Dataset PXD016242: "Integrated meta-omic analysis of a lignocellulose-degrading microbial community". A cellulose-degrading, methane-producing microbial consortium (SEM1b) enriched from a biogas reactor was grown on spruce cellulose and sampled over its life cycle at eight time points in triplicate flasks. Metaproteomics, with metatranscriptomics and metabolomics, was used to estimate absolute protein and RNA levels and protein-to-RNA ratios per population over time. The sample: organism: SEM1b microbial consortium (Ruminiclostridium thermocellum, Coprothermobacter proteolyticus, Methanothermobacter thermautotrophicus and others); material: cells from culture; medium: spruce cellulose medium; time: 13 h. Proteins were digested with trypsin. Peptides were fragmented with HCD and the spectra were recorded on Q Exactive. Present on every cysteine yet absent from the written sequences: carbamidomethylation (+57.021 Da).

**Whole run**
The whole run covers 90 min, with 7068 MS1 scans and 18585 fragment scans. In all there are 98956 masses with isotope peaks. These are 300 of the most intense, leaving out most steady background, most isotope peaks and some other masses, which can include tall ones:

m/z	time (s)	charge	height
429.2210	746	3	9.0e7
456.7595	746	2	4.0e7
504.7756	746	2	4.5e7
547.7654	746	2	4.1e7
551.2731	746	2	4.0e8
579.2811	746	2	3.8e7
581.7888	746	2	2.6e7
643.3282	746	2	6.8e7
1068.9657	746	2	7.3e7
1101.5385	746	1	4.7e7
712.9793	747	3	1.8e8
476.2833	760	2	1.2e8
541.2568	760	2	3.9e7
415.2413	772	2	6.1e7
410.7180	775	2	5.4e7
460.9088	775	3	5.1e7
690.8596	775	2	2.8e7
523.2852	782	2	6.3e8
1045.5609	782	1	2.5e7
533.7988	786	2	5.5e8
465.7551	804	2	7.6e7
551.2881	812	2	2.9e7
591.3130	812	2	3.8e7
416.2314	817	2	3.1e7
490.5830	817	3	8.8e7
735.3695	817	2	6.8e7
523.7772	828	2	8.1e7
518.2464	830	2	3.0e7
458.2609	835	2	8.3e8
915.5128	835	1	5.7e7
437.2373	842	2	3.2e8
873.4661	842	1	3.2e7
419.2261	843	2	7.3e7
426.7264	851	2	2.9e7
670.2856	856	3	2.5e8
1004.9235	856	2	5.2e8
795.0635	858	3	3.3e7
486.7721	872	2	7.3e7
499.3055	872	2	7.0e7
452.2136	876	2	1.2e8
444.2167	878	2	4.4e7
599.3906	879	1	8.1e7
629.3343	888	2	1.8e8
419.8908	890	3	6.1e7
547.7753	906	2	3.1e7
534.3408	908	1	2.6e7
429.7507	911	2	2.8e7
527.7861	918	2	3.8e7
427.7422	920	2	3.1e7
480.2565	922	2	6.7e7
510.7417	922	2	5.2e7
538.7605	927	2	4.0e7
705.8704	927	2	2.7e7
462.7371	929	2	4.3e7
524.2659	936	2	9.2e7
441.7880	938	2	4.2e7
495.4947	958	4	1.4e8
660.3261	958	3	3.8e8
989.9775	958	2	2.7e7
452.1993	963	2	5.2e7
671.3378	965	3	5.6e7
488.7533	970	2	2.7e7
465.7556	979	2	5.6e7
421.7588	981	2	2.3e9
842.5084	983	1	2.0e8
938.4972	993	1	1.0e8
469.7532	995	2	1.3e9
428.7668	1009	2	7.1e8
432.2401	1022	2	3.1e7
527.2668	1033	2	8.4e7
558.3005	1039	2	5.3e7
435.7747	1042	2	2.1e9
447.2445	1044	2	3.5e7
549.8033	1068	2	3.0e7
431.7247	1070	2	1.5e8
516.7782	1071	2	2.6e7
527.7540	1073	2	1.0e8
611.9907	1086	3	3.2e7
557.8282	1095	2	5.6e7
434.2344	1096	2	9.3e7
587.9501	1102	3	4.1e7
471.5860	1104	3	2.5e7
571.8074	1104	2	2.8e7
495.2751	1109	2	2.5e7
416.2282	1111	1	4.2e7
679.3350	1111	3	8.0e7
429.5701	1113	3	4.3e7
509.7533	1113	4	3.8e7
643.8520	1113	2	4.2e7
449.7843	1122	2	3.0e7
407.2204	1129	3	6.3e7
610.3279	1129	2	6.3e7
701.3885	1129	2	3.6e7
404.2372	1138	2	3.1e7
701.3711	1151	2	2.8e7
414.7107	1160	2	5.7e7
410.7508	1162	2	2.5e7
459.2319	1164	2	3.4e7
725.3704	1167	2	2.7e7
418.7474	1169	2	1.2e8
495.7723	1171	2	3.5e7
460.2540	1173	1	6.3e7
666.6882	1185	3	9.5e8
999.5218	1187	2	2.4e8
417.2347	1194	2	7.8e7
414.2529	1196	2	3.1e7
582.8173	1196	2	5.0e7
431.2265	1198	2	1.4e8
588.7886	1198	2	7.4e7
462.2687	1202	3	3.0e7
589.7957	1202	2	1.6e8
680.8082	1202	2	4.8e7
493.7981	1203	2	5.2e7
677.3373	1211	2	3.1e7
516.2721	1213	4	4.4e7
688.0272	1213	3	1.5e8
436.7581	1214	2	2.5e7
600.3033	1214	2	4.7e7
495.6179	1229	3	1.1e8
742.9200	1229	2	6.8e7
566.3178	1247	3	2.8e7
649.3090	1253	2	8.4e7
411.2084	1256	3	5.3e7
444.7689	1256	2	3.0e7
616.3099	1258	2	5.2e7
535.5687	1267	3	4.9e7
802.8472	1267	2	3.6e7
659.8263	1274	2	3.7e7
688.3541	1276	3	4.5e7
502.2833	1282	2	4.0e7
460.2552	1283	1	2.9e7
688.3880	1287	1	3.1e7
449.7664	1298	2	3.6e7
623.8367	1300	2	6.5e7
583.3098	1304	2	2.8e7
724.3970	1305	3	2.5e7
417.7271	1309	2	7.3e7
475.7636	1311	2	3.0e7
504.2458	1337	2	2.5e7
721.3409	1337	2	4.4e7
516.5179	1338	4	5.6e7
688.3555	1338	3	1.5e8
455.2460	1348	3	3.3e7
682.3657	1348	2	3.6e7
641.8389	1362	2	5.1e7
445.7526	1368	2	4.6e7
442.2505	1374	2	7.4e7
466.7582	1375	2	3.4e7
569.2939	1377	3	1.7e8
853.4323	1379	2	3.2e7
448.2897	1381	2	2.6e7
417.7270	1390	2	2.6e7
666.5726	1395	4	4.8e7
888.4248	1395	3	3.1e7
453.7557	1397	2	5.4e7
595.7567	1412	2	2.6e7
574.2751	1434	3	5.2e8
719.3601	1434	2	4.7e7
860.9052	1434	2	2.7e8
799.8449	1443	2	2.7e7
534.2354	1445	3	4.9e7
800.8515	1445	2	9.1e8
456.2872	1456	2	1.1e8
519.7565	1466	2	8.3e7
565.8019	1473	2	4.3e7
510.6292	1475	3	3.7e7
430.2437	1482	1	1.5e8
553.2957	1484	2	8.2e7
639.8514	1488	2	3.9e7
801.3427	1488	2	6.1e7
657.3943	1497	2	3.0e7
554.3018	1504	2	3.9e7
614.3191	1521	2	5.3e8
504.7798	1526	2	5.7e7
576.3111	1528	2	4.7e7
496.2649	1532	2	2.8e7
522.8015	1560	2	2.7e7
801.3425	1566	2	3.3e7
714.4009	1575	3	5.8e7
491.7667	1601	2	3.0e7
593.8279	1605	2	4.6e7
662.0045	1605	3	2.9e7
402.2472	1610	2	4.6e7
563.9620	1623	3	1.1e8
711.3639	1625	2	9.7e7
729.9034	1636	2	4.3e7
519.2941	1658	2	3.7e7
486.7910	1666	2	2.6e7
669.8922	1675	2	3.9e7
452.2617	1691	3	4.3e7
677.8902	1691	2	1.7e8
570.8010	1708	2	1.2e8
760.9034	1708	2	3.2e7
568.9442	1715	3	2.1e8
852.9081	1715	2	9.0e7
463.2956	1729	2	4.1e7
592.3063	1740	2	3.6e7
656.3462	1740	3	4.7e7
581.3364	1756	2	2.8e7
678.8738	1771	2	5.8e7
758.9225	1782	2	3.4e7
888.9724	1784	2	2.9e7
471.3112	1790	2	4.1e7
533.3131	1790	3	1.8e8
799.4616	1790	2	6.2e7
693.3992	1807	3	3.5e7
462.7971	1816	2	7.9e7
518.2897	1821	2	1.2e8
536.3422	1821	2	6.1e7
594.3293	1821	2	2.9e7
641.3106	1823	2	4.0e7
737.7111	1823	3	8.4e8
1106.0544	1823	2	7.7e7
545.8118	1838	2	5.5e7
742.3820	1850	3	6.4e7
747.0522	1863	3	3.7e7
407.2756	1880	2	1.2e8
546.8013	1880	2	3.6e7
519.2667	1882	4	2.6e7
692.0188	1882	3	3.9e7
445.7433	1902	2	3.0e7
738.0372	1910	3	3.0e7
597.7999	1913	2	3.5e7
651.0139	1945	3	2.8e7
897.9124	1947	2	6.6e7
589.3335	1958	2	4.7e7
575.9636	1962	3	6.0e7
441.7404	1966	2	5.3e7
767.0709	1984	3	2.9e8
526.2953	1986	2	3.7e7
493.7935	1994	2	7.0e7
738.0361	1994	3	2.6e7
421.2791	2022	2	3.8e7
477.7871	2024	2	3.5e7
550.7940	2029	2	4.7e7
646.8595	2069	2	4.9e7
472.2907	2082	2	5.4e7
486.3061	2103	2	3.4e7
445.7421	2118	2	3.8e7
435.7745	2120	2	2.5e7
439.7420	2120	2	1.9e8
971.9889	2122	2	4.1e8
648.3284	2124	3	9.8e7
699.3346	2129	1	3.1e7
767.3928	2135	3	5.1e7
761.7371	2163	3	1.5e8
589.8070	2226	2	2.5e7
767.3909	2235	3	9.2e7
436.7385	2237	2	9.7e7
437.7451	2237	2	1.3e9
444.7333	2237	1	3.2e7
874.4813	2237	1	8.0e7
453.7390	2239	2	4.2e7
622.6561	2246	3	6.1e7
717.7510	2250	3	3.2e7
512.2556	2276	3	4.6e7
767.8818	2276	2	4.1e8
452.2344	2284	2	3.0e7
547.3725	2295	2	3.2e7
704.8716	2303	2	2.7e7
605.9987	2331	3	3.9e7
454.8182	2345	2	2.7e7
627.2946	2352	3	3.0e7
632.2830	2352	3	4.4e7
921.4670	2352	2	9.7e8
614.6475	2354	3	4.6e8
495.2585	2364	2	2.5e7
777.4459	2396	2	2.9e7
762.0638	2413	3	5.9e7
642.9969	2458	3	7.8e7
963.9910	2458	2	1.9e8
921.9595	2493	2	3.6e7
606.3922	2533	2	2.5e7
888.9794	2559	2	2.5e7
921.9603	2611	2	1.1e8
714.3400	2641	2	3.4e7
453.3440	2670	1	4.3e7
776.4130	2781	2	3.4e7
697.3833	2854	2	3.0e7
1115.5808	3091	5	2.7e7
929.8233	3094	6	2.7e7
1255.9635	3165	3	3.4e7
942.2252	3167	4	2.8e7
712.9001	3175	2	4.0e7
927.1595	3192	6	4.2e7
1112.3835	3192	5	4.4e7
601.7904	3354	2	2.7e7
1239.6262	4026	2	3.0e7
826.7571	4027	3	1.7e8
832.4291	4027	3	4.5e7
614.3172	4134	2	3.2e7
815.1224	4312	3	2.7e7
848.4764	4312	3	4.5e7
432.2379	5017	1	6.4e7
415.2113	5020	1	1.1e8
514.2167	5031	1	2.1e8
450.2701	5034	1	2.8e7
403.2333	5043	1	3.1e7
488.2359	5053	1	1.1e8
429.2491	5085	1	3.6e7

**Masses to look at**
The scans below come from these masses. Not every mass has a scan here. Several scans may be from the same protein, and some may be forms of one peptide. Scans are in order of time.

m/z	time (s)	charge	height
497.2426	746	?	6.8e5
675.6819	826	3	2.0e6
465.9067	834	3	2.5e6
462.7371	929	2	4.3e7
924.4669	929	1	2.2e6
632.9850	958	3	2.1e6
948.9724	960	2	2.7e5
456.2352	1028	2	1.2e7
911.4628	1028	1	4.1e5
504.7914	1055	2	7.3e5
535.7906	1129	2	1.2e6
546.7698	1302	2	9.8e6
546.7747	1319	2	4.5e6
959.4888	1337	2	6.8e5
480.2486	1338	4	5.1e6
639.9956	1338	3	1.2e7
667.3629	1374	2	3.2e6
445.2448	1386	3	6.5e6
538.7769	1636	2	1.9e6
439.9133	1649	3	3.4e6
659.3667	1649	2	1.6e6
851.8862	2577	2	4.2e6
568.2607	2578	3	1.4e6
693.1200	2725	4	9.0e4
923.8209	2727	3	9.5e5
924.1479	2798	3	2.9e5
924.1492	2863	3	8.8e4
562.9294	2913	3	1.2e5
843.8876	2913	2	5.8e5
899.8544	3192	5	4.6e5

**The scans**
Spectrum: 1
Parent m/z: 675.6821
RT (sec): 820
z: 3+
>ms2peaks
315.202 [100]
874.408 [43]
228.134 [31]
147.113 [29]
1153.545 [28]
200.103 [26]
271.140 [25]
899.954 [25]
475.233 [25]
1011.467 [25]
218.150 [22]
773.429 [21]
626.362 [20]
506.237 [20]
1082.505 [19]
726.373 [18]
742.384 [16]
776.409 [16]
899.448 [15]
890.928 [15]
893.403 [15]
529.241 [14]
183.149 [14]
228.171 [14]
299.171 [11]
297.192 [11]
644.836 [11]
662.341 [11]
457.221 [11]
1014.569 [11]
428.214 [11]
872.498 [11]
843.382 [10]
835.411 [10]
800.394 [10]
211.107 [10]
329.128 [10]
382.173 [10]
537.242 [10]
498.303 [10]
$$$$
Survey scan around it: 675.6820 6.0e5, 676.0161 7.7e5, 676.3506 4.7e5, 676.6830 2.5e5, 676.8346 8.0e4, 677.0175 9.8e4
ID: KVQAAQFVAAHGDQVCPAK - 99%
Protein: Alkyl hydroperoxide reductase C (ahpC, L7VM01, Thermoclostridium stercorarium)
Interpreted peaks: y1 147.113; y2 218.150; y3 315.202; y4 475.233; y8 874.408; y9 1011.467; y9++ 506.237; y10 1082.505; y11 1153.545; y16++ 835.411; b2 228.171; b5 498.303; b6 626.362; b7 773.429; b8 872.498; b10 1014.569; b13++ 662.341; b14++ 726.373; y3-H2O 297.192; y4-H2O 457.221; y17-NH3++ 890.928; internal QA 200.103; internal VQ 228.134; internal QAA 271.140; internal VQA 299.171; internal CPA 329.128

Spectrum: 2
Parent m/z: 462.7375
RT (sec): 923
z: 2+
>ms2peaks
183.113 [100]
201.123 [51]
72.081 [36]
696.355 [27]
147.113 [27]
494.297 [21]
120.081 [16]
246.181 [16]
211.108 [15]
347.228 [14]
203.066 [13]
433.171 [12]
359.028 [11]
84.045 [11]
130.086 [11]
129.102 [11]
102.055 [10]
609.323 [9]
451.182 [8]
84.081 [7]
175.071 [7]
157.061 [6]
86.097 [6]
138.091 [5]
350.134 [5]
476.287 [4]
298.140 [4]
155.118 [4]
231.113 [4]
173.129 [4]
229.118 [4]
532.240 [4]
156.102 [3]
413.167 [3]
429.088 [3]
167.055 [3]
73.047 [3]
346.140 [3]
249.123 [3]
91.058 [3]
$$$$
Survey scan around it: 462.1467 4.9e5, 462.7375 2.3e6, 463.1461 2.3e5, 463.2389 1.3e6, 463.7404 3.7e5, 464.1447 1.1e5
ID: EVSDFTVK - 99%
Protein: Alkyl hydroperoxide reductase C (ahpC, L7VM01, Thermoclostridium stercorarium)
Interpreted peaks: y1 147.113; y2 246.181; y3 347.228; y4 494.297; y5 609.323; y6 696.355; b2 229.118; y1-H2O 129.102; y1-NH3 130.086; y4-H2O 476.287; b2-H2O 211.108; b3-H2O 298.140; b4-H2O 413.167; a1 102.055; a2 201.123; internal SD-CO 175.071; internal SD 203.066; internal FT-H2O 231.113; internal FT 249.123; internal SDF 350.134; internal SDFT 451.182; imm V 72.081; imm E-H2O 84.045; imm K-NH3 84.081; imm F 120.081

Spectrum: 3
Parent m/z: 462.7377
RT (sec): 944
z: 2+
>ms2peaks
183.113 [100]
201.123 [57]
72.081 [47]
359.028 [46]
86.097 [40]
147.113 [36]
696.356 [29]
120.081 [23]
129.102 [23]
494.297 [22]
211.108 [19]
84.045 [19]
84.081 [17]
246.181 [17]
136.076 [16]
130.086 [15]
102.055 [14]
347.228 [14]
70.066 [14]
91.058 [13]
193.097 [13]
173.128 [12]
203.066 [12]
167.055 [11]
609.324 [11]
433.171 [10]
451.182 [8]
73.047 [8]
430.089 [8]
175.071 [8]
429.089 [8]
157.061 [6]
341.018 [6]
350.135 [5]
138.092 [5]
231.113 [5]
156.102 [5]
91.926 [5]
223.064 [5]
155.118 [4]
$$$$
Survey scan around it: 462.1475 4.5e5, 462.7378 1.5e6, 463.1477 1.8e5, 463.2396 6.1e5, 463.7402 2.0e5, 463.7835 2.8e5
Same precursor as scan 2 and at about the same time. Shared peaks include scan 2's y1, y2, y3, y4, y5 and y6.
ID: EVSDFTVK - 99%
Protein: Alkyl hydroperoxide reductase C (ahpC, L7VM01, Thermoclostridium stercorarium)
Interpreted peaks: y1 147.113; y2 246.181; y3 347.228; y4 494.297; y5 609.324; y6 696.356; y1-H2O 129.102; y1-NH3 130.086; b2-H2O 211.108; a1 102.055; a2 201.123; internal SD-CO 175.071; internal SD 203.066; internal SDF 350.135; internal SDFT 451.182; imm V 72.081; imm E-H2O 84.045; imm K-NH3 84.081; imm F 120.081

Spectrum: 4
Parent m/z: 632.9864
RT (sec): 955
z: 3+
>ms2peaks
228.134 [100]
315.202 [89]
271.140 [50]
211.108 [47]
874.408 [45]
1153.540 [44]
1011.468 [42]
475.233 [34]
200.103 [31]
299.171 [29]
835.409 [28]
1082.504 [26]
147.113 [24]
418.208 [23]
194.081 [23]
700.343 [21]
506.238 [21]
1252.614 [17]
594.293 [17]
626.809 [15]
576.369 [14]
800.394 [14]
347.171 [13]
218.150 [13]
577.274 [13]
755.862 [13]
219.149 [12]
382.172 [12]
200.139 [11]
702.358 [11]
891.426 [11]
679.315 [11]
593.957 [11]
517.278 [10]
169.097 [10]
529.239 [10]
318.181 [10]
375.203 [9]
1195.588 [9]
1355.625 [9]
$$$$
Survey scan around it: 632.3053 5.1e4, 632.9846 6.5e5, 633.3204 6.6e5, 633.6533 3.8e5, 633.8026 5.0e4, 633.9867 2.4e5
Against scan 1, the neutral mass is about 128.09 Da lighter. The peaks in common include scan 1's y3, y4, y8, y9, y9++, y10, y11 and y16++.
ID: VQAAQFVAAHGDQVCPAK - 99%
Protein: Alkyl hydroperoxide reductase C (ahpC, L7VM01, Thermoclostridium stercorarium)
Interpreted peaks: y1 147.113; y2 218.150; y3 315.202; y4 475.233; y6 702.358; y8 874.408; y9 1011.468; y9++ 506.238; y10 1082.504; y11 1153.540; y11++ 577.274; y12 1252.614; y12++ 626.809; y13++ 700.343; y16++ 835.409; b2 228.134; b3 299.171; b12 1195.588; y14-NH3++ 755.862; b2-NH3 211.108; a2 200.139; internal PA 169.097; internal QA 200.103; internal QAA 271.140; internal FVA 318.181; internal AQF 347.171; internal QFV 375.203; internal AAQF 418.208

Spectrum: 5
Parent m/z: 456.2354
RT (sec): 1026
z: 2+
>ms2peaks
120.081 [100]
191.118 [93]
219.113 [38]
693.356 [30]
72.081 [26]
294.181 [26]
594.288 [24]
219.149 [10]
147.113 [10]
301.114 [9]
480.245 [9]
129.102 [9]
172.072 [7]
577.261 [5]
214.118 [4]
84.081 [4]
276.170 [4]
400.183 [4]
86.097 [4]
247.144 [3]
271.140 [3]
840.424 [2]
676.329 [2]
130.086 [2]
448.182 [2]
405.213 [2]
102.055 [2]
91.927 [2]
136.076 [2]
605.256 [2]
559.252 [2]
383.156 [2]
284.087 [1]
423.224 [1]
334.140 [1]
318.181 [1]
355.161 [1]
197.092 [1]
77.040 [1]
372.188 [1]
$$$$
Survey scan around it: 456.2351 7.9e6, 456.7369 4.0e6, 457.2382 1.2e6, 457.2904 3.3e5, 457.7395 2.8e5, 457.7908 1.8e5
ID: AFVNGEFK - 99%
Protein: Alkyl hydroperoxide reductase C (ahpC, L7VM01, Thermoclostridium stercorarium)
Interpreted peaks: y1 147.113; y2 294.181; y3 423.224; y4 480.245; y5 594.288; y6 693.356; y7 840.424; b2 219.113; b3 318.181; y1-H2O 129.102; y1-NH3 130.086; y2-H2O 276.170; y3-H2O 405.213; y5-NH3 577.261; y6-NH3 676.329; a2 191.118; internal NG 172.072; internal VN 214.118; internal FV-CO 219.149; internal FV 247.144; internal VNG 271.140; internal NGE 301.114; internal GEF 334.140; internal VNGE 400.183; internal NGEF 448.182; imm V 72.081; imm K-NH3 84.081; imm E 102.055; imm F 120.081

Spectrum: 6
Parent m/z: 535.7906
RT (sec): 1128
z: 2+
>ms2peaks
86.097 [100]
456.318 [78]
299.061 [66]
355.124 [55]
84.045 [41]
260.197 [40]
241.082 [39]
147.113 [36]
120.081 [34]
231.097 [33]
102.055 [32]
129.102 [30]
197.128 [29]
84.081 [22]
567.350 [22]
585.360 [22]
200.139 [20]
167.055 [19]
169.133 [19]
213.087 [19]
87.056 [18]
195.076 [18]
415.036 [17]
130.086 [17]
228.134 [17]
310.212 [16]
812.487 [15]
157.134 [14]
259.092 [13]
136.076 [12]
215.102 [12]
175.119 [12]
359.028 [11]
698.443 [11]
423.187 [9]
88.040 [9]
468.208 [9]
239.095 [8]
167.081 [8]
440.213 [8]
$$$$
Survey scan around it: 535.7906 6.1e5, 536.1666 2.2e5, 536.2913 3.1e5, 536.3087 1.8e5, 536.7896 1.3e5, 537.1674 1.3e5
ID: EENLEPVLK - 99%
Protein: Flavodoxin domain-containing protein (Cthe_3142, A3DK58, Acetivibrio thermocellus)
Interpreted peaks: y1 147.113; y2 260.197; y4 456.318; y5 585.360; y6 698.443; y7 812.487; b2 259.092; y1-H2O 129.102; y1-NH3 130.086; y5-H2O 567.350; b2-H2O 241.082; b3-H2O 355.124; b4-H2O 468.208; a1 102.055; a2 231.097; internal PV-CO 169.133; internal PV 197.128; internal NL-CO 200.139; internal NL 228.134; internal PVL 310.212; imm E-H2O 84.045; imm K-NH3 84.081; imm L/I 86.097; imm N 87.056

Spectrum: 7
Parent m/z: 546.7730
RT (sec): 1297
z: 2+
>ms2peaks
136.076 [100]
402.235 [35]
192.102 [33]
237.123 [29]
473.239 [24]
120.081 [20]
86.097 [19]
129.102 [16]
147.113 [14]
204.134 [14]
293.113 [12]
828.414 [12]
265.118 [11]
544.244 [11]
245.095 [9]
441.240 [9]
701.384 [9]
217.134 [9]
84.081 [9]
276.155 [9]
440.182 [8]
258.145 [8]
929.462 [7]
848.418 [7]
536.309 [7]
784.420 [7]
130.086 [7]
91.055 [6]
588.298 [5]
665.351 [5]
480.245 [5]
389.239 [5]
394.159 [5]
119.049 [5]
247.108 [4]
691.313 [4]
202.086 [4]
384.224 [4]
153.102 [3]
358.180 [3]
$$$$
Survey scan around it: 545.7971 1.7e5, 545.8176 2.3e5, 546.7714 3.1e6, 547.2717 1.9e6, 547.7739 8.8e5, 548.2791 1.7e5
ID: FPM[Oxidation]LADPTGK - 99%
Protein: Alkyl hydroperoxide reductase C (ahpC, L7VM01, Thermoclostridium stercorarium)
Interpreted peaks: y1 147.113; y2 204.134; y4 402.235; y6 588.298; y7 701.384; y8 848.418; y9++ 473.239; b6 691.313; y1-H2O 129.102; y1-NH3 130.086; y4-H2O 384.224; y8-CH4SO 784.420; y9-CH4SO++ 441.240; a2 217.134; internal PM[Oxidation]L 358.180; internal PM[Oxidation]LAD 544.244; imm K-NH3 84.081; imm L/I 86.097; imm F 120.081

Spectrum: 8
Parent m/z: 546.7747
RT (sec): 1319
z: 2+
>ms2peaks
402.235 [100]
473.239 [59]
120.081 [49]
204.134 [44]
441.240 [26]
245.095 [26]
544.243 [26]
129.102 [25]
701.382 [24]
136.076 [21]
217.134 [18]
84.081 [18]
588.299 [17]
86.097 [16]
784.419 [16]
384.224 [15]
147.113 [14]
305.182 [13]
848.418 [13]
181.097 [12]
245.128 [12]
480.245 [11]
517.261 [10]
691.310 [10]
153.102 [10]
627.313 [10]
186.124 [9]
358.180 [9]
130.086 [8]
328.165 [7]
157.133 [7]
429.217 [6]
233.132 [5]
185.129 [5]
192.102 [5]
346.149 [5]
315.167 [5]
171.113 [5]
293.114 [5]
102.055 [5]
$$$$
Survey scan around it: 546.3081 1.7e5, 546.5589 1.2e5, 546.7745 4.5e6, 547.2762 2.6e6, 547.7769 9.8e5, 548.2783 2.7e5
Same precursor as scan 7 and at about the same time. Recurring here: scan 7's b6, y1, y2, y4, y6, y7, y8 and y9++.
ID: FPM[Oxidation]LADPTGK - 99%
Protein: Alkyl hydroperoxide reductase C (ahpC, L7VM01, Thermoclostridium stercorarium)
Interpreted peaks: y1 147.113; y2 204.134; y3 305.182; y4 402.235; y5 517.261; y6 588.299; y7 701.382; y8 848.418; y9++ 473.239; b2 245.128; b6 691.310; y1-H2O 129.102; y1-NH3 130.086; y2-H2O 186.124; y4-H2O 384.224; y8-CH4SO 784.419; y9-CH4SO++ 441.240; b3-CH4SO 328.165; b6-CH4SO 627.313; a2 217.134; internal LA-CO 157.133; internal LA 185.129; internal PM[Oxidation] 245.095; internal PM[Oxidation]L 358.180; internal PM[Oxidation]LA 429.217; internal PM[Oxidation]LAD 544.243; imm K-NH3 84.081; imm L/I 86.097; imm F 120.081

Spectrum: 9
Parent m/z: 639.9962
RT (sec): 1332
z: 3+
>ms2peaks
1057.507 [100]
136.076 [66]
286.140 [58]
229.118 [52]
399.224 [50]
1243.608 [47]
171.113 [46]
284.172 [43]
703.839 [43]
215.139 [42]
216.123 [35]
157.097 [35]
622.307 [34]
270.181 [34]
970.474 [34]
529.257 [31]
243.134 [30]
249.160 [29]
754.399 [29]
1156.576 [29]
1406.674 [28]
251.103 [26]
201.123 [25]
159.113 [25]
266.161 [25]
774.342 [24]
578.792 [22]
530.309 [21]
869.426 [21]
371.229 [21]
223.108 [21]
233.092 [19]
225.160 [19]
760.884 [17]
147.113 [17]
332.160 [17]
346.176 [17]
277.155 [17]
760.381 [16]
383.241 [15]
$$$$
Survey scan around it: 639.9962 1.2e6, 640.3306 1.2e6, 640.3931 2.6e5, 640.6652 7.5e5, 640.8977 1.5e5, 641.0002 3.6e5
ID: LGVEIYSVSTDSHFVHK - 99%
Protein: Alkyl hydroperoxide reductase C (ahpC, L7VM01, Thermoclostridium stercorarium)
Interpreted peaks: y1 147.113; y2 284.172; y3 383.241; y4 530.309; y6 754.399; y7 869.426; y8 970.474; y9 1057.507; y9++ 529.257; y10 1156.576; y10++ 578.792; y11 1243.608; y11++ 622.307; y12 1406.674; y12++ 703.839; y13++ 760.381; b2 171.113; b3 270.181; b4 399.224; y2-H2O 266.161; a4 371.229; internal GV 157.097; internal VE-CO 201.123; internal EI-CO 215.139; internal YS-CO 223.108; internal VE 229.118; internal YS-H2O 233.092; internal EI 243.134; internal IY-CO 249.160; internal YS 251.103; internal IY 277.155; internal GVE 286.140; imm Y 136.076; y13++ 13C 760.884

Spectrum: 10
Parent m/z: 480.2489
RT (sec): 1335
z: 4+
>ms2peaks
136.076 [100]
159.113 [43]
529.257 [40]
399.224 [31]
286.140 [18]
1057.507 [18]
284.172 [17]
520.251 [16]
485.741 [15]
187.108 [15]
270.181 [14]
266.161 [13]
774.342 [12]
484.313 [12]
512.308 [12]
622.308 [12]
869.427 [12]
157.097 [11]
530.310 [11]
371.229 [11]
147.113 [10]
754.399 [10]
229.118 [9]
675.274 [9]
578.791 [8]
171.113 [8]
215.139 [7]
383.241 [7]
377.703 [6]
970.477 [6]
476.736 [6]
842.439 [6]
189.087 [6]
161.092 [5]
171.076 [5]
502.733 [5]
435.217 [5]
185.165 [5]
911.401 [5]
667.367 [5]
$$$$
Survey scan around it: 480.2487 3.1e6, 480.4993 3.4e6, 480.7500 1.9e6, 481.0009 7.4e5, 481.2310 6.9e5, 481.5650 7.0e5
The same neutral mass as scan 9, in a different charge state and at about the same time. The peaks in common include that scan's y4, y6, y7, y8, y9, y9++, y10++ and y11++.
ID: LGVEIYSVSTDSHFVHK - 99%
Protein: Alkyl hydroperoxide reductase C (ahpC, L7VM01, Thermoclostridium stercorarium)
Interpreted peaks: y1 147.113; y2 284.172; y3 383.241; y4 530.310; y5 667.367; y6 754.399; y6++ 377.703; y7 869.427; y7++ 435.217; y8 970.477; y8++ 485.741; y9 1057.507; y9++ 529.257; y10++ 578.791; y11++ 622.308; b2 171.113; b3 270.181; b4 399.224; b5 512.308; y2-H2O 266.161; y8-H2O++ 476.736; y9-H2O++ 520.251; a4 371.229; a5 484.313; internal GV 157.097; internal SV-CO 159.113; internal ST-CO 161.092; internal ST-H2O 171.076; internal SV 187.108; internal ST 189.087; internal VE 229.118; internal GVE 286.140; imm Y 136.076

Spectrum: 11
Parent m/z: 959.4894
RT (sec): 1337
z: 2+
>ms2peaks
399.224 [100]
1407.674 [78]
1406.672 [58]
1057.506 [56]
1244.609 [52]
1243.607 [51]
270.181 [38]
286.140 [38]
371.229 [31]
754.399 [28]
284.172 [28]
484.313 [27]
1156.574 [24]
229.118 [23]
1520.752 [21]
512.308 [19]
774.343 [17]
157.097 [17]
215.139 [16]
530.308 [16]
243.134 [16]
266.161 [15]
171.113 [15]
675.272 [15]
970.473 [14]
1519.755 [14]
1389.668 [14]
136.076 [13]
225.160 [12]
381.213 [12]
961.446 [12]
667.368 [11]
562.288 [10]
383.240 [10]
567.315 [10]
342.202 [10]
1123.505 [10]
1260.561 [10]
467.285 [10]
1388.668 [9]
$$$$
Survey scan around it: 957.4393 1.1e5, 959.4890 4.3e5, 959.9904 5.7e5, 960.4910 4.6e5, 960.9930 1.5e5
Same neutral mass as scan 10, at another charge and at about the same time. Recurring here: scan 10's b5, y2, y3, y4, y5, y6, y8 and y9.
ID: LGVEIYSVSTDSHFVHK - 99%
Protein: Alkyl hydroperoxide reductase C (ahpC, L7VM01, Thermoclostridium stercorarium)
Interpreted peaks: y2 284.172; y3 383.240; y4 530.308; y5 667.368; y6 754.399; y8 970.473; y9 1057.506; y10 1156.574; y11 1243.607; y12 1406.672; y13 1519.755; b2 171.113; b3 270.181; b4 399.224; b5 512.308; b13 1388.668; y2-H2O 266.161; b4-H2O 381.213; a4 371.229; a5 484.313; internal GV 157.097; internal EI-CO 215.139; internal VE 229.118; internal EI 243.134; internal GVE 286.140; internal VEI 342.202; imm Y 136.076; y11 13C 1244.609; b13 13C 1389.668; y12 13C 1407.674; y13 13C 1520.752

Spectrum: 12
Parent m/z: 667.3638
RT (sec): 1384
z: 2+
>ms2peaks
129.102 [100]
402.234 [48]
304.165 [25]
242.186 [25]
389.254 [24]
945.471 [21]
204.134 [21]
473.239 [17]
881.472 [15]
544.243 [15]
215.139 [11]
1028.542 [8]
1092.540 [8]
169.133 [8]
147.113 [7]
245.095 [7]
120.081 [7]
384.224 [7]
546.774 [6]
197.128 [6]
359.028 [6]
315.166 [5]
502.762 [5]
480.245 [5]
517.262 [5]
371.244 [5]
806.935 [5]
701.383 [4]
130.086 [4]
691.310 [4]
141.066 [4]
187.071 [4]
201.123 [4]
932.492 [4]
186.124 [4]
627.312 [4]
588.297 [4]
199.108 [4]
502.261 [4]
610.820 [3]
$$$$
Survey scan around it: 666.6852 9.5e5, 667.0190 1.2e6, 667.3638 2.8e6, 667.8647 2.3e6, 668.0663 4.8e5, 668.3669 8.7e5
Against scan 8, the neutral mass is about 241.18 Da heavier. The peaks in common include that scan's y1, y2, y4, y5, y6, y7 and y9++. Moved by the same mass: scan 8's b6 to 932.492 (b8 here).
ID: IKFPM[Oxidation]LADPTGK - 99%
Protein: Alkyl hydroperoxide reductase C (ahpC, L7VM01, Thermoclostridium stercorarium)
Interpreted peaks: y1 147.113; y2 204.134; y4 402.234; y5 517.262; y6 588.297; y7 701.383; y9 945.471; y9++ 473.239; y10 1092.540; y10++ 546.774; y11++ 610.820; b2 242.186; b3 389.254; b8 932.492; y1-H2O 129.102; y1-NH3 130.086; y2-H2O 186.124; y4-H2O 384.224; y9-CH4SO 881.472; y10-CH4SO 1028.542; b3-H2O 371.244; internal AD 187.071; internal PT 199.108; internal PM[Oxidation] 245.095; internal PM[Oxidation]LAD 544.243; imm F 120.081

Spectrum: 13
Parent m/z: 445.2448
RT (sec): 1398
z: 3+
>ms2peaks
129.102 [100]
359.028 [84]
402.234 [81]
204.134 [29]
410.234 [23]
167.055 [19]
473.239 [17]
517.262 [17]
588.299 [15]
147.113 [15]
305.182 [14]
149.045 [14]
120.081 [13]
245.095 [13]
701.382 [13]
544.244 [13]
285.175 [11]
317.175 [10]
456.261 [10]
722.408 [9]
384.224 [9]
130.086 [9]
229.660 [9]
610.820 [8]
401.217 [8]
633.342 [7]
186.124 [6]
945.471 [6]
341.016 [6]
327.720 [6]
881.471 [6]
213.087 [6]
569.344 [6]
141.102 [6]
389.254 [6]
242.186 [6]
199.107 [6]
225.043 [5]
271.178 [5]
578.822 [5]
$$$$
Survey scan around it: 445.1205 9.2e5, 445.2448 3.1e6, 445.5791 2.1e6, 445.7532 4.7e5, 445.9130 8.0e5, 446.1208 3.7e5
The same neutral mass as scan 12, in a different charge state and at about the same time. The peaks in common include that scan's y2, y4, y5, y6, y7, y9, y9++ and y11++.
ID: IKFPM[Oxidation]LADPTGK - 99%
Protein: Alkyl hydroperoxide reductase C (ahpC, L7VM01, Thermoclostridium stercorarium)
Interpreted peaks: y1 147.113; y2 204.134; y3 305.182; y4 402.234; y5 517.262; y6 588.299; y7 701.382; y9 945.471; y9++ 473.239; y11++ 610.820; b2 242.186; b3 389.254; b5 633.342; b5++ 317.175; y1-H2O 129.102; y1-NH3 130.086; y4-H2O 384.224; y9-CH4SO 881.471; y11-CH4SO++ 578.822; b3-H2O++ 186.124; b5-CH4SO 569.344; internal PT 199.107; internal DP 213.087; internal PM[Oxidation] 245.095; internal PM[Oxidation]LAD 544.244; imm F 120.081

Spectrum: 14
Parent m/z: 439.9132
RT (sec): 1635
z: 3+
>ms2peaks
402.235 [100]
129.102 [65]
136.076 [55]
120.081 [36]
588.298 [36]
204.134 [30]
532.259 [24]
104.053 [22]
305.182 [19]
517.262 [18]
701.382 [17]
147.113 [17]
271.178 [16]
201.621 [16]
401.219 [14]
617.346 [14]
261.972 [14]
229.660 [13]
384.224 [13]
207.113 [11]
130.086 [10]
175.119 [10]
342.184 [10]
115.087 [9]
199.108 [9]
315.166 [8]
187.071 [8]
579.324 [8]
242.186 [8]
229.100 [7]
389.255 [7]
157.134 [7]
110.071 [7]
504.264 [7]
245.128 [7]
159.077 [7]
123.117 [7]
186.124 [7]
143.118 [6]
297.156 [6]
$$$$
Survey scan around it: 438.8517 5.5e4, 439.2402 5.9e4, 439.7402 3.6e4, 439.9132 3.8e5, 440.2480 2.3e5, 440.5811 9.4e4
Compared with scan 13, the neutral mass is about 15.99 Da lighter. The peaks in common include scan 13's b3, y1, y2, y3, y4, y5, y6 and y7. Moved by the same mass: scan 13's b5 to 617.346.
ID: IKFPMLADPTGK - 99%
Protein: Alkyl hydroperoxide reductase C (ahpC, L7VM01, Thermoclostridium stercorarium)
Interpreted peaks: y1 147.113; y2 204.134; y3 305.182; y4 402.235; y4++ 201.621; y5 517.262; y6 588.298; y7 701.382; b2 242.186; b3 389.255; b5 617.346; y1-H2O 129.102; y1-NH3 130.086; y4-H2O 384.224; b3-H2O++ 186.124; internal TG 159.077; internal AD 187.071; internal PT 199.108; internal PM 229.100; internal FP 245.128; internal PML 342.184; internal KFPM 504.264; imm M 104.053; imm F 120.081

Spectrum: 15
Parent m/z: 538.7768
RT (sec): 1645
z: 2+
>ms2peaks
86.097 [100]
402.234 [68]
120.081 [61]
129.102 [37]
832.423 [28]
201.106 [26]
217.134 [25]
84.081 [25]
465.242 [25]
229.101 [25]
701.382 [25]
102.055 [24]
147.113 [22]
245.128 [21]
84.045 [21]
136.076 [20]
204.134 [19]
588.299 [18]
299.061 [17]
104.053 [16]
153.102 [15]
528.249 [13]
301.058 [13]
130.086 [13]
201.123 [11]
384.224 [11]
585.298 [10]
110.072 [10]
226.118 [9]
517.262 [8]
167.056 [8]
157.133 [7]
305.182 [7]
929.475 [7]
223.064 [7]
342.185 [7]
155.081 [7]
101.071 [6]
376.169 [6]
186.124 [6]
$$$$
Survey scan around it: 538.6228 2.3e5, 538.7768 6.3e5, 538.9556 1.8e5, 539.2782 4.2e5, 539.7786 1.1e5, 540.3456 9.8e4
Against scan 7, the neutral mass is about 15.99 Da lighter. Recurring here: that scan's y1, y2, y4, y6 and y7. Moved by the same mass, divided by the ion's charge: that scan's y8 to 832.423, y9++ to 465.242.
ID: FPMLADPTGK - 99%
Protein: Alkyl hydroperoxide reductase C (ahpC, L7VM01, Thermoclostridium stercorarium)
Interpreted peaks: y1 147.113; y2 204.134; y3 305.182; y4 402.234; y5 517.262; y6 588.299; y7 701.382; y8 832.423; y9 929.475; y9++ 465.242; b2 245.128; b3 376.169; y1-H2O 129.102; y1-NH3 130.086; y2-H2O 186.124; y4-H2O 384.224; a2 217.134; internal PM-CO 201.106; internal PM 229.101; internal PML 342.185; internal PMLAD 528.249; imm K-NH3 84.081; imm L/I 86.097; imm M 104.053; imm F 120.081

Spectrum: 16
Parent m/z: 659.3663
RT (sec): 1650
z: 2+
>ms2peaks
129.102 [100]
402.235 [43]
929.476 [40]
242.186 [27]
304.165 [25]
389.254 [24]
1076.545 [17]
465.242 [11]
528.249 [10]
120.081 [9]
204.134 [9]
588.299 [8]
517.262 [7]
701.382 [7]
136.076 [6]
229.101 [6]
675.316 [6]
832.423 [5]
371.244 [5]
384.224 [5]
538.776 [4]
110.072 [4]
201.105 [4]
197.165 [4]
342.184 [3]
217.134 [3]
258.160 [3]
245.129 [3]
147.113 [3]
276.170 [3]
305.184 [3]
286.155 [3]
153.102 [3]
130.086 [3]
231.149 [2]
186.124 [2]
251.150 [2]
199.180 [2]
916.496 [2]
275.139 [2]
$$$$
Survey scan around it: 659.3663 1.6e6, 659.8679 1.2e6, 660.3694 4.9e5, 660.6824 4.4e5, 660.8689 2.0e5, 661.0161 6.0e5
The same neutral mass as scan 14, at another charge and at about the same time. Shared peaks include that scan's b3, y1, y2, y3, y4, y5, y6 and y7.
ID: IKFPMLADPTGK - 99%
Protein: Alkyl hydroperoxide reductase C (ahpC, L7VM01, Thermoclostridium stercorarium)
Interpreted peaks: y1 147.113; y2 204.134; y3 305.184; y4 402.235; y5 517.262; y6 588.299; y7 701.382; y8 832.423; y9 929.476; y9++ 465.242; y10 1076.545; y10++ 538.776; b2 242.186; b3 389.254; b8 916.496; y1-H2O 129.102; y1-NH3 130.086; y2-H2O 186.124; y4-H2O 384.224; b3-H2O 371.244; internal PM-CO 201.105; internal FP-CO 217.134; internal PM 229.101; internal FP 245.129; internal KF 276.170; internal PML 342.184; internal PMLAD 528.249; imm F 120.081

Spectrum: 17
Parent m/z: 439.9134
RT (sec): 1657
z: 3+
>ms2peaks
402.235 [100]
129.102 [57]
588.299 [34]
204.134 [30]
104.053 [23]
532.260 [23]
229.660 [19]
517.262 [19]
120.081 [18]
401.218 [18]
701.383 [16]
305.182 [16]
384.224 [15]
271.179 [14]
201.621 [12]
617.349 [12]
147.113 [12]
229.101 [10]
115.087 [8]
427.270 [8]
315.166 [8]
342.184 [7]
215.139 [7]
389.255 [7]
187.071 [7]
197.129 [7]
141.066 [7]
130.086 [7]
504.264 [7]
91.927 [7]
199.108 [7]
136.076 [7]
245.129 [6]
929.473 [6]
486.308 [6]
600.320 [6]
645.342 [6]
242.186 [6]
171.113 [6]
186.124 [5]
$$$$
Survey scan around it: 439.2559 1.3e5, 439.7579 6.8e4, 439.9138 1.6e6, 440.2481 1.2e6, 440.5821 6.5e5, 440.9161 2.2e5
Same neutral mass as scan 16, in a different charge state and at about the same time. The peaks in common include that scan's y1, y2, y3, y4, y5, y6, y7 and y9.
ID: IKFPMLADPTGK - 99%
Protein: Alkyl hydroperoxide reductase C (ahpC, L7VM01, Thermoclostridium stercorarium)
Interpreted peaks: y1 147.113; y2 204.134; y3 305.182; y4 402.235; y4++ 201.621; y5 517.262; y6 588.299; y7 701.383; y9 929.473; b2 242.186; b3 389.255; b4 486.308; b5 617.349; y1-H2O 129.102; y1-NH3 130.086; y4-H2O 384.224; b3-H2O++ 186.124; b5-NH3 600.320; internal PT-CO 171.113; internal AD 187.071; internal PT 199.108; internal PM 229.101; internal FP 245.129; internal PML 342.184; internal KFPM 504.264; imm M 104.053; imm F 120.081

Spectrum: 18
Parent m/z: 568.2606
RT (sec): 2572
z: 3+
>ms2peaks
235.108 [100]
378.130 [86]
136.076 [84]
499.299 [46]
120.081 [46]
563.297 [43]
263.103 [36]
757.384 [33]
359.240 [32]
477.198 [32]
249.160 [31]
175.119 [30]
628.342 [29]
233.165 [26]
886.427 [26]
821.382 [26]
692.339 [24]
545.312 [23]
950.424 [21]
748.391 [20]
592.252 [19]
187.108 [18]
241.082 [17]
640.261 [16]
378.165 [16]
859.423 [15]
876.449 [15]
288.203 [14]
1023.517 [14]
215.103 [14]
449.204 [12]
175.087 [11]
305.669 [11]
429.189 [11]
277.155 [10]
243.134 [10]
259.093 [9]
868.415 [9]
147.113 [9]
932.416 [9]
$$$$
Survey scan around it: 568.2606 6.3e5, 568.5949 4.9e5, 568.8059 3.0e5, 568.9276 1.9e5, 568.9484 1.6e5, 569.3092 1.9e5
ID: not identified

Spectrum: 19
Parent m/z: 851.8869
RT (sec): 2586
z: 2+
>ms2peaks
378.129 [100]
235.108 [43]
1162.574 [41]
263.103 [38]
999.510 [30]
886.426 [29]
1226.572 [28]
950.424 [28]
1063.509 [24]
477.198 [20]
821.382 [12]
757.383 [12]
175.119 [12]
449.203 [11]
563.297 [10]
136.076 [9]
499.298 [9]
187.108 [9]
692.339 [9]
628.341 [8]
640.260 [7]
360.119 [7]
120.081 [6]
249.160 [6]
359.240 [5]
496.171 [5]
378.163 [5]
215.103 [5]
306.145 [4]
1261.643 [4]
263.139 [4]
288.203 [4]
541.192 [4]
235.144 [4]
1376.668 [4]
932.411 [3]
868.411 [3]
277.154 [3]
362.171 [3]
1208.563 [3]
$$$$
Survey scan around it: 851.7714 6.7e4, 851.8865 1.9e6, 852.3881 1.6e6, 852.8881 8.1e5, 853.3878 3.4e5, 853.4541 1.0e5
ID: not identified

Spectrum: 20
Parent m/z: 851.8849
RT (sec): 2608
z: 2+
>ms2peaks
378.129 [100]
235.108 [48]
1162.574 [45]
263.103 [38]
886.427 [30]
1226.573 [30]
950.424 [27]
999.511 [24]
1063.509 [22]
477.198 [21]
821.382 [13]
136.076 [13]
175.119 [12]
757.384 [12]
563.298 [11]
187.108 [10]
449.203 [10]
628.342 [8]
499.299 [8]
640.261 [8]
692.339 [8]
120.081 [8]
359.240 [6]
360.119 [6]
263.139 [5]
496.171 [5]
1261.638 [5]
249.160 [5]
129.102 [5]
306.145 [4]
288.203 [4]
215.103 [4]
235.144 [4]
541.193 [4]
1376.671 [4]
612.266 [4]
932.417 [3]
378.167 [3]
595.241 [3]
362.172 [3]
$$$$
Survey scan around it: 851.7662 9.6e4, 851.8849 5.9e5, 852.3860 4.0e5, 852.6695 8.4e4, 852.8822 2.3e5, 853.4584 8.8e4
ID: no confident match

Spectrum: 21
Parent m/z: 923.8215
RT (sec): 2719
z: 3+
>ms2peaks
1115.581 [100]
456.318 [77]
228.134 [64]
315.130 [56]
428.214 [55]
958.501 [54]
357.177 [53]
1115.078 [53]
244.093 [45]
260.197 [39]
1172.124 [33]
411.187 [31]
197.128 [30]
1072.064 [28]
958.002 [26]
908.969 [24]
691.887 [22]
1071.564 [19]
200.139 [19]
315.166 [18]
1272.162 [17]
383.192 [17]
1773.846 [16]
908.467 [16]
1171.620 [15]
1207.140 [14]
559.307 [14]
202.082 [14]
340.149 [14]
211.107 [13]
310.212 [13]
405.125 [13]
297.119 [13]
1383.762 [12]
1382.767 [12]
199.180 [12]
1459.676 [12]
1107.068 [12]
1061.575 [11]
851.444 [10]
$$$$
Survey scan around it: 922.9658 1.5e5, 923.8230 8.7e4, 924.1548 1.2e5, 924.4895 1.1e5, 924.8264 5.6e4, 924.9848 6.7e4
ID: INEAISNIVNGFDGVREENLEPVLK - 90%
Protein: Flavodoxin domain-containing protein (Cthe_3142, A3DK58, Acetivibrio thermocellus)
Interpreted peaks: y2 260.197; y4 456.318; y12 1382.767; y12++ 691.887; y15++ 851.444; y16++ 908.467; y17++ 958.002; y19++ 1071.564; y20++ 1115.078; y21++ 1171.620; y22++ 1207.140; b2 228.134; b3 357.177; b4 428.214; b2-NH3 211.107; b3-NH3 340.149; b4-NH3 411.187; a2 200.139; internal PV 197.128; internal SN 202.082; internal NE 244.093; internal NEA-H2O 297.119; internal PVL 310.212; internal NEA 315.130; internal ISN 315.166; y16++ 13C 908.969; y17++ 13C 958.501; y19++ 13C 1072.064; y20++ 13C 1115.581; y21++ 13C 1172.124; y12 13C 1383.762

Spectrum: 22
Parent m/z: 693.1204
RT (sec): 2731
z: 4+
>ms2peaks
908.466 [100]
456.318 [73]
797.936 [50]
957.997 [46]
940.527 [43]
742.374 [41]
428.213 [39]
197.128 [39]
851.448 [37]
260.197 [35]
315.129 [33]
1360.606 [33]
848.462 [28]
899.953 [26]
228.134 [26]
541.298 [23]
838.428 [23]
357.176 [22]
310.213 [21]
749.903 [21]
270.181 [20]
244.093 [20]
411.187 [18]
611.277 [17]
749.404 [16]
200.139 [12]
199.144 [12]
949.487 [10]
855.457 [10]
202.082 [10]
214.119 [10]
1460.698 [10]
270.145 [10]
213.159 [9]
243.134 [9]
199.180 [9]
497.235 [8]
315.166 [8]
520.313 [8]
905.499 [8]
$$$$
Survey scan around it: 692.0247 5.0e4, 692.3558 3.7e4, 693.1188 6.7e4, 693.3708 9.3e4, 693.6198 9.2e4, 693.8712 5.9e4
Same neutral mass as scan 21, in a different charge state and at about the same time. Shared peaks include that scan's b2, b3, b4, y2, y4, y15++, y16++ and y17++.
ID: INEAISNIVNGFDGVREENLEPVLK - 90%
Protein: Flavodoxin domain-containing protein (Cthe_3142, A3DK58, Acetivibrio thermocellus)
Interpreted peaks: y2 260.197; y4 456.318; y13++ 749.404; y15++ 851.448; y16++ 908.466; y17++ 957.997; b2 228.134; b3 357.176; b4 428.213; b5 541.298; b7 742.374; b8 855.457; y16-NH3++ 899.953; y17-NH3++ 949.487; b4-NH3 411.187; b8-NH3 838.428; a2 200.139; internal PV 197.128; internal SN 202.082; internal IV 213.159; internal VN 214.119; internal LE 243.134; internal NE 244.093; internal PVL 310.213; internal NEA 315.129; internal ISN 315.166; y13++ 13C 749.903

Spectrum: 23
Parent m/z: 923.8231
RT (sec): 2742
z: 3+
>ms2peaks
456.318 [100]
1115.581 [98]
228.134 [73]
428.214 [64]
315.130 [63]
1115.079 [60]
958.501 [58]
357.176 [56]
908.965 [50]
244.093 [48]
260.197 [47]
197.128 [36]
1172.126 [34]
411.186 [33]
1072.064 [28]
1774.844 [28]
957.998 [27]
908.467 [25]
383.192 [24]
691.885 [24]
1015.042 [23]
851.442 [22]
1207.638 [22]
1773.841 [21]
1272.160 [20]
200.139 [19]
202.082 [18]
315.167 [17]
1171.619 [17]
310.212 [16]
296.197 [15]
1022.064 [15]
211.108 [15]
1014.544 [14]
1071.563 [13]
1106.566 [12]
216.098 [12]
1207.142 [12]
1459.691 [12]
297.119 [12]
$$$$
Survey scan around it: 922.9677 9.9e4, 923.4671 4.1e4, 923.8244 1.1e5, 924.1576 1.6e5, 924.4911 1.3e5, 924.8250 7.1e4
The same precursor as scan 21 and at about the same time. Shared peaks include that scan's y12++, y15++, y16++, y17++, y19++, y20++, y21++ and y22++.
ID: INEAISNIVNGFDGVREENLEPVLK - 99%
Protein: Flavodoxin domain-containing protein (Cthe_3142, A3DK58, Acetivibrio thermocellus)
Interpreted peaks: y2 260.197; y4 456.318; y12++ 691.885; y15++ 851.442; y16++ 908.467; y17++ 957.998; y18++ 1014.544; y19++ 1071.563; y20++ 1115.079; y21++ 1171.619; y22++ 1207.142; b2 228.134; b3 357.176; b4 428.214; y20-NH3++ 1106.566; b2-NH3 211.108; b4-NH3 411.186; a2 200.139; internal PV 197.128; internal SN 202.082; internal NE-CO 216.098; internal NE 244.093; internal NEA-H2O 297.119; internal PVL 310.212; internal NEA 315.130; internal ISN 315.167; y16++ 13C 908.965; y17++ 13C 958.501; y18++ 13C 1015.042; y19++ 13C 1072.064; y20++ 13C 1115.581; y21++ 13C 1172.126; y22++ 13C 1207.638

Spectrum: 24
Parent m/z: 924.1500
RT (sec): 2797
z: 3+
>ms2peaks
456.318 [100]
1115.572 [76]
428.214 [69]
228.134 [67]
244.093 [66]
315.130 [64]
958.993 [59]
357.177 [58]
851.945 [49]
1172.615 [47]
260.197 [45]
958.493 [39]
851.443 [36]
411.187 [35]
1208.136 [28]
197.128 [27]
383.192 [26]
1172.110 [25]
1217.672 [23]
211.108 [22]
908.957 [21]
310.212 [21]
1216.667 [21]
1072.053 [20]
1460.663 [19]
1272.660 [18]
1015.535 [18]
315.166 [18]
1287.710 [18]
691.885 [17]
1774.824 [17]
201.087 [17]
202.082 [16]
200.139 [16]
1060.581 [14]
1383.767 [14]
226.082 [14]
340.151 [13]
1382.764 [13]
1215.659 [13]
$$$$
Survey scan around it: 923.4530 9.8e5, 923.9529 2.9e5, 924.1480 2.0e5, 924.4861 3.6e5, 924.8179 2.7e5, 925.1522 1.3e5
Relative to scan 22, the neutral mass is about 0.98 Da heavier. Shared peaks include that scan's b2, b3, b4, y2, y4 and y15++. Moved by the same mass, divided by the ion's charge: scan 22's y16++ to 908.957, y17++ to 958.493.
ID: INEAISNIVN[Deamidated]GFDGVREENLEPVLK - 90%
Protein: Flavodoxin domain-containing protein (Cthe_3142, A3DK58, Acetivibrio thermocellus)
Interpreted peaks: y2 260.197; y4 456.318; y12 1382.764; y12++ 691.885; y15++ 851.443; y16++ 908.957; y17++ 958.493; y19++ 1072.053; y20++ 1115.572; y21++ 1172.110; b2 228.134; b3 357.177; b4 428.214; b2-NH3 211.108; b3-NH3 340.151; b4-NH3 411.187; a2 200.139; internal PV 197.128; internal EA 201.087; internal SN 202.082; internal NE-H2O 226.082; internal NE 244.093; internal PVL 310.212; internal NEA 315.130; internal ISN 315.166; y15++ 13C 851.945; y17++ 13C 958.993; y21++ 13C 1172.615; y12 13C 1383.767

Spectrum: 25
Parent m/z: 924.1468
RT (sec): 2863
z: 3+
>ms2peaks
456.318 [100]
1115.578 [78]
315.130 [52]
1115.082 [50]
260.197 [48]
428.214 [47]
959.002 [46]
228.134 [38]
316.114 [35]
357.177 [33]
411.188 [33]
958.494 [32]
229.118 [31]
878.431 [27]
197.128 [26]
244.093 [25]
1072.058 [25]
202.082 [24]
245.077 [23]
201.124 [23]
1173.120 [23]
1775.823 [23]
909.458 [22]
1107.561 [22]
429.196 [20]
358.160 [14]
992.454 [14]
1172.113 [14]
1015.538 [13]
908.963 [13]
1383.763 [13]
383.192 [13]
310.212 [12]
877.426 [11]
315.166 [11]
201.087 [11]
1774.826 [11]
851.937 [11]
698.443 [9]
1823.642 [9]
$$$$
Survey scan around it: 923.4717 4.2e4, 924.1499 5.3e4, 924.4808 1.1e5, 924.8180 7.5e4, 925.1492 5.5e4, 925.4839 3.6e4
Same precursor as scan 24. A modification may sit on another residue here, which would move the fragments between the two sites. Shared peaks include that scan's b4, y2, y4, y16++, y17++, y19++, y20++ and y21++.
ID: INEAISNIVNGFDGVREEN[Deamidated]LEPVLK - 90%
Protein: Flavodoxin domain-containing protein (Cthe_3142, A3DK58, Acetivibrio thermocellus)
Interpreted peaks: y2 260.197; y4 456.318; y6 698.443; y15++ 851.937; y16++ 908.963; y17++ 958.494; y19++ 1072.058; y20++ 1115.578; y21++ 1172.113; b2 228.134; b3 357.177; b4 428.214; b4-NH3 411.188; internal PV 197.128; internal EA 201.087; internal IS 201.124; internal SN 202.082; internal N[Deamidated]L 229.118; internal NE 244.093; internal EN[Deamidated] 245.077; internal PVL 310.212; internal NEA 315.130; internal ISN 315.166; internal EN[Deamidated]L 358.160; y16++ 13C 909.458; y17++ 13C 959.002

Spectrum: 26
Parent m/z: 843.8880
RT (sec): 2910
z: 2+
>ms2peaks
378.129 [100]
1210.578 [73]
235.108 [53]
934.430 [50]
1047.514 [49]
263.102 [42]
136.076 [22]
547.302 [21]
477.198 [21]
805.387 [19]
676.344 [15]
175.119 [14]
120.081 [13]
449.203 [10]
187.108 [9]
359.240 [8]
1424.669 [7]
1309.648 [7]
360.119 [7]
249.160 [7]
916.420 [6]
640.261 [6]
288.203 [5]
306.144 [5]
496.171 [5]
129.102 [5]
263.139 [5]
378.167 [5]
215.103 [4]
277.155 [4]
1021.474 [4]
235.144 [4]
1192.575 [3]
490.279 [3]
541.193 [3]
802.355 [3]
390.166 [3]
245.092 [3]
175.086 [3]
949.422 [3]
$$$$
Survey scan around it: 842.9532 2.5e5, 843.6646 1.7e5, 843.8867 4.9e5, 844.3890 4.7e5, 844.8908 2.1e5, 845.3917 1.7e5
ID: no peptide assigned

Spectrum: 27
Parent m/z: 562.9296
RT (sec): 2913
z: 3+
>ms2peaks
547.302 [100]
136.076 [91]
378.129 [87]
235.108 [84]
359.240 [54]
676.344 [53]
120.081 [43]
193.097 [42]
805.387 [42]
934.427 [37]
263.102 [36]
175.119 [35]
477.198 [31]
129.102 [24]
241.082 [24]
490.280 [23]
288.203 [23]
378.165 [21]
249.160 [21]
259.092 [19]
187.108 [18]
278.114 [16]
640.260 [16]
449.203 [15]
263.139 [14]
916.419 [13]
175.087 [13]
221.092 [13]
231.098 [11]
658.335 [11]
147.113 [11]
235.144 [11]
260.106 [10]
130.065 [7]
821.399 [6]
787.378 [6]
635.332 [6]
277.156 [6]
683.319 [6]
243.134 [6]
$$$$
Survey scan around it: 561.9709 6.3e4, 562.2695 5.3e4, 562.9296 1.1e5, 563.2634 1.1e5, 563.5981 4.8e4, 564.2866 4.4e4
ID: no confident match

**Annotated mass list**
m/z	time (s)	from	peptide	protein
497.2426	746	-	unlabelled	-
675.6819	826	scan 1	KVQAAQFVAAHGDQVCPAK	ahpC
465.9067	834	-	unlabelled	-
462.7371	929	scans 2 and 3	EVSDFTVK	ahpC
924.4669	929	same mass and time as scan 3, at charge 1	EVSDFTVK	ahpC
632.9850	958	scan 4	VQAAQFVAAHGDQVCPAK	ahpC
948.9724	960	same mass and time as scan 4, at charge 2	VQAAQFVAAHGDQVCPAK	ahpC
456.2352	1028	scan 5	AFVNGEFK	ahpC
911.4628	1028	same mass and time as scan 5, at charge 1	AFVNGEFK	ahpC
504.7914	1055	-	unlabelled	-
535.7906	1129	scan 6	EENLEPVLK	Flavodoxin domain-containing protein (A3DK58)
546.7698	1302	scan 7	FPM[Oxidation]LADPTGK	ahpC
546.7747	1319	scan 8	FPM[Oxidation]LADPTGK	ahpC
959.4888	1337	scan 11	LGVEIYSVSTDSHFVHK	ahpC
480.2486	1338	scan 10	LGVEIYSVSTDSHFVHK	ahpC
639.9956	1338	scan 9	LGVEIYSVSTDSHFVHK	ahpC
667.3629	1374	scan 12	IKFPM[Oxidation]LADPTGK	ahpC
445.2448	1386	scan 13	IKFPM[Oxidation]LADPTGK	ahpC
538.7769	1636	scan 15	FPMLADPTGK	ahpC
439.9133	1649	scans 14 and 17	IKFPMLADPTGK	ahpC
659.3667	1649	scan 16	IKFPMLADPTGK	ahpC
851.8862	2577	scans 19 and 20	unlabelled	-
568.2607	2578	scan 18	unlabelled	-
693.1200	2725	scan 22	INEAISNIVNGFDGVREENLEPVLK	Flavodoxin domain-containing protein (A3DK58)
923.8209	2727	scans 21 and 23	INEAISNIVNGFDGVREENLEPVLK	Flavodoxin domain-containing protein (A3DK58)
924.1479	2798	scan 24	INEAISNIVN[Deamidated]GFDGVREENLEPVLK	Flavodoxin domain-containing protein (A3DK58)
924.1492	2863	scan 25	INEAISNIVNGFDGVREEN[Deamidated]LEPVLK	Flavodoxin domain-containing protein (A3DK58)
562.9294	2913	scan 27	unlabelled	-
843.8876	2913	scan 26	unlabelled	-
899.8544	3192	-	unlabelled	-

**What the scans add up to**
- Scans 1, 2, 3, 4, 5, 7, 8, 9, 10, 11, 12, 13, 14, 15, 16 and 17: 7 peptides of Alkyl hydroperoxide reductase C (ahpC, L7VM01, Thermoclostridium stercorarium). These scans cover residues 7-22, 64-80, 92-103 and 151-169 of its 187 residues.
- Scans 6, 21, 22, 23, 24 and 25: 2 peptides of Flavodoxin domain-containing protein (Cthe_3142, A3DK58, Acetivibrio thermocellus). These scans cover residues 132-156 of its 162 residues.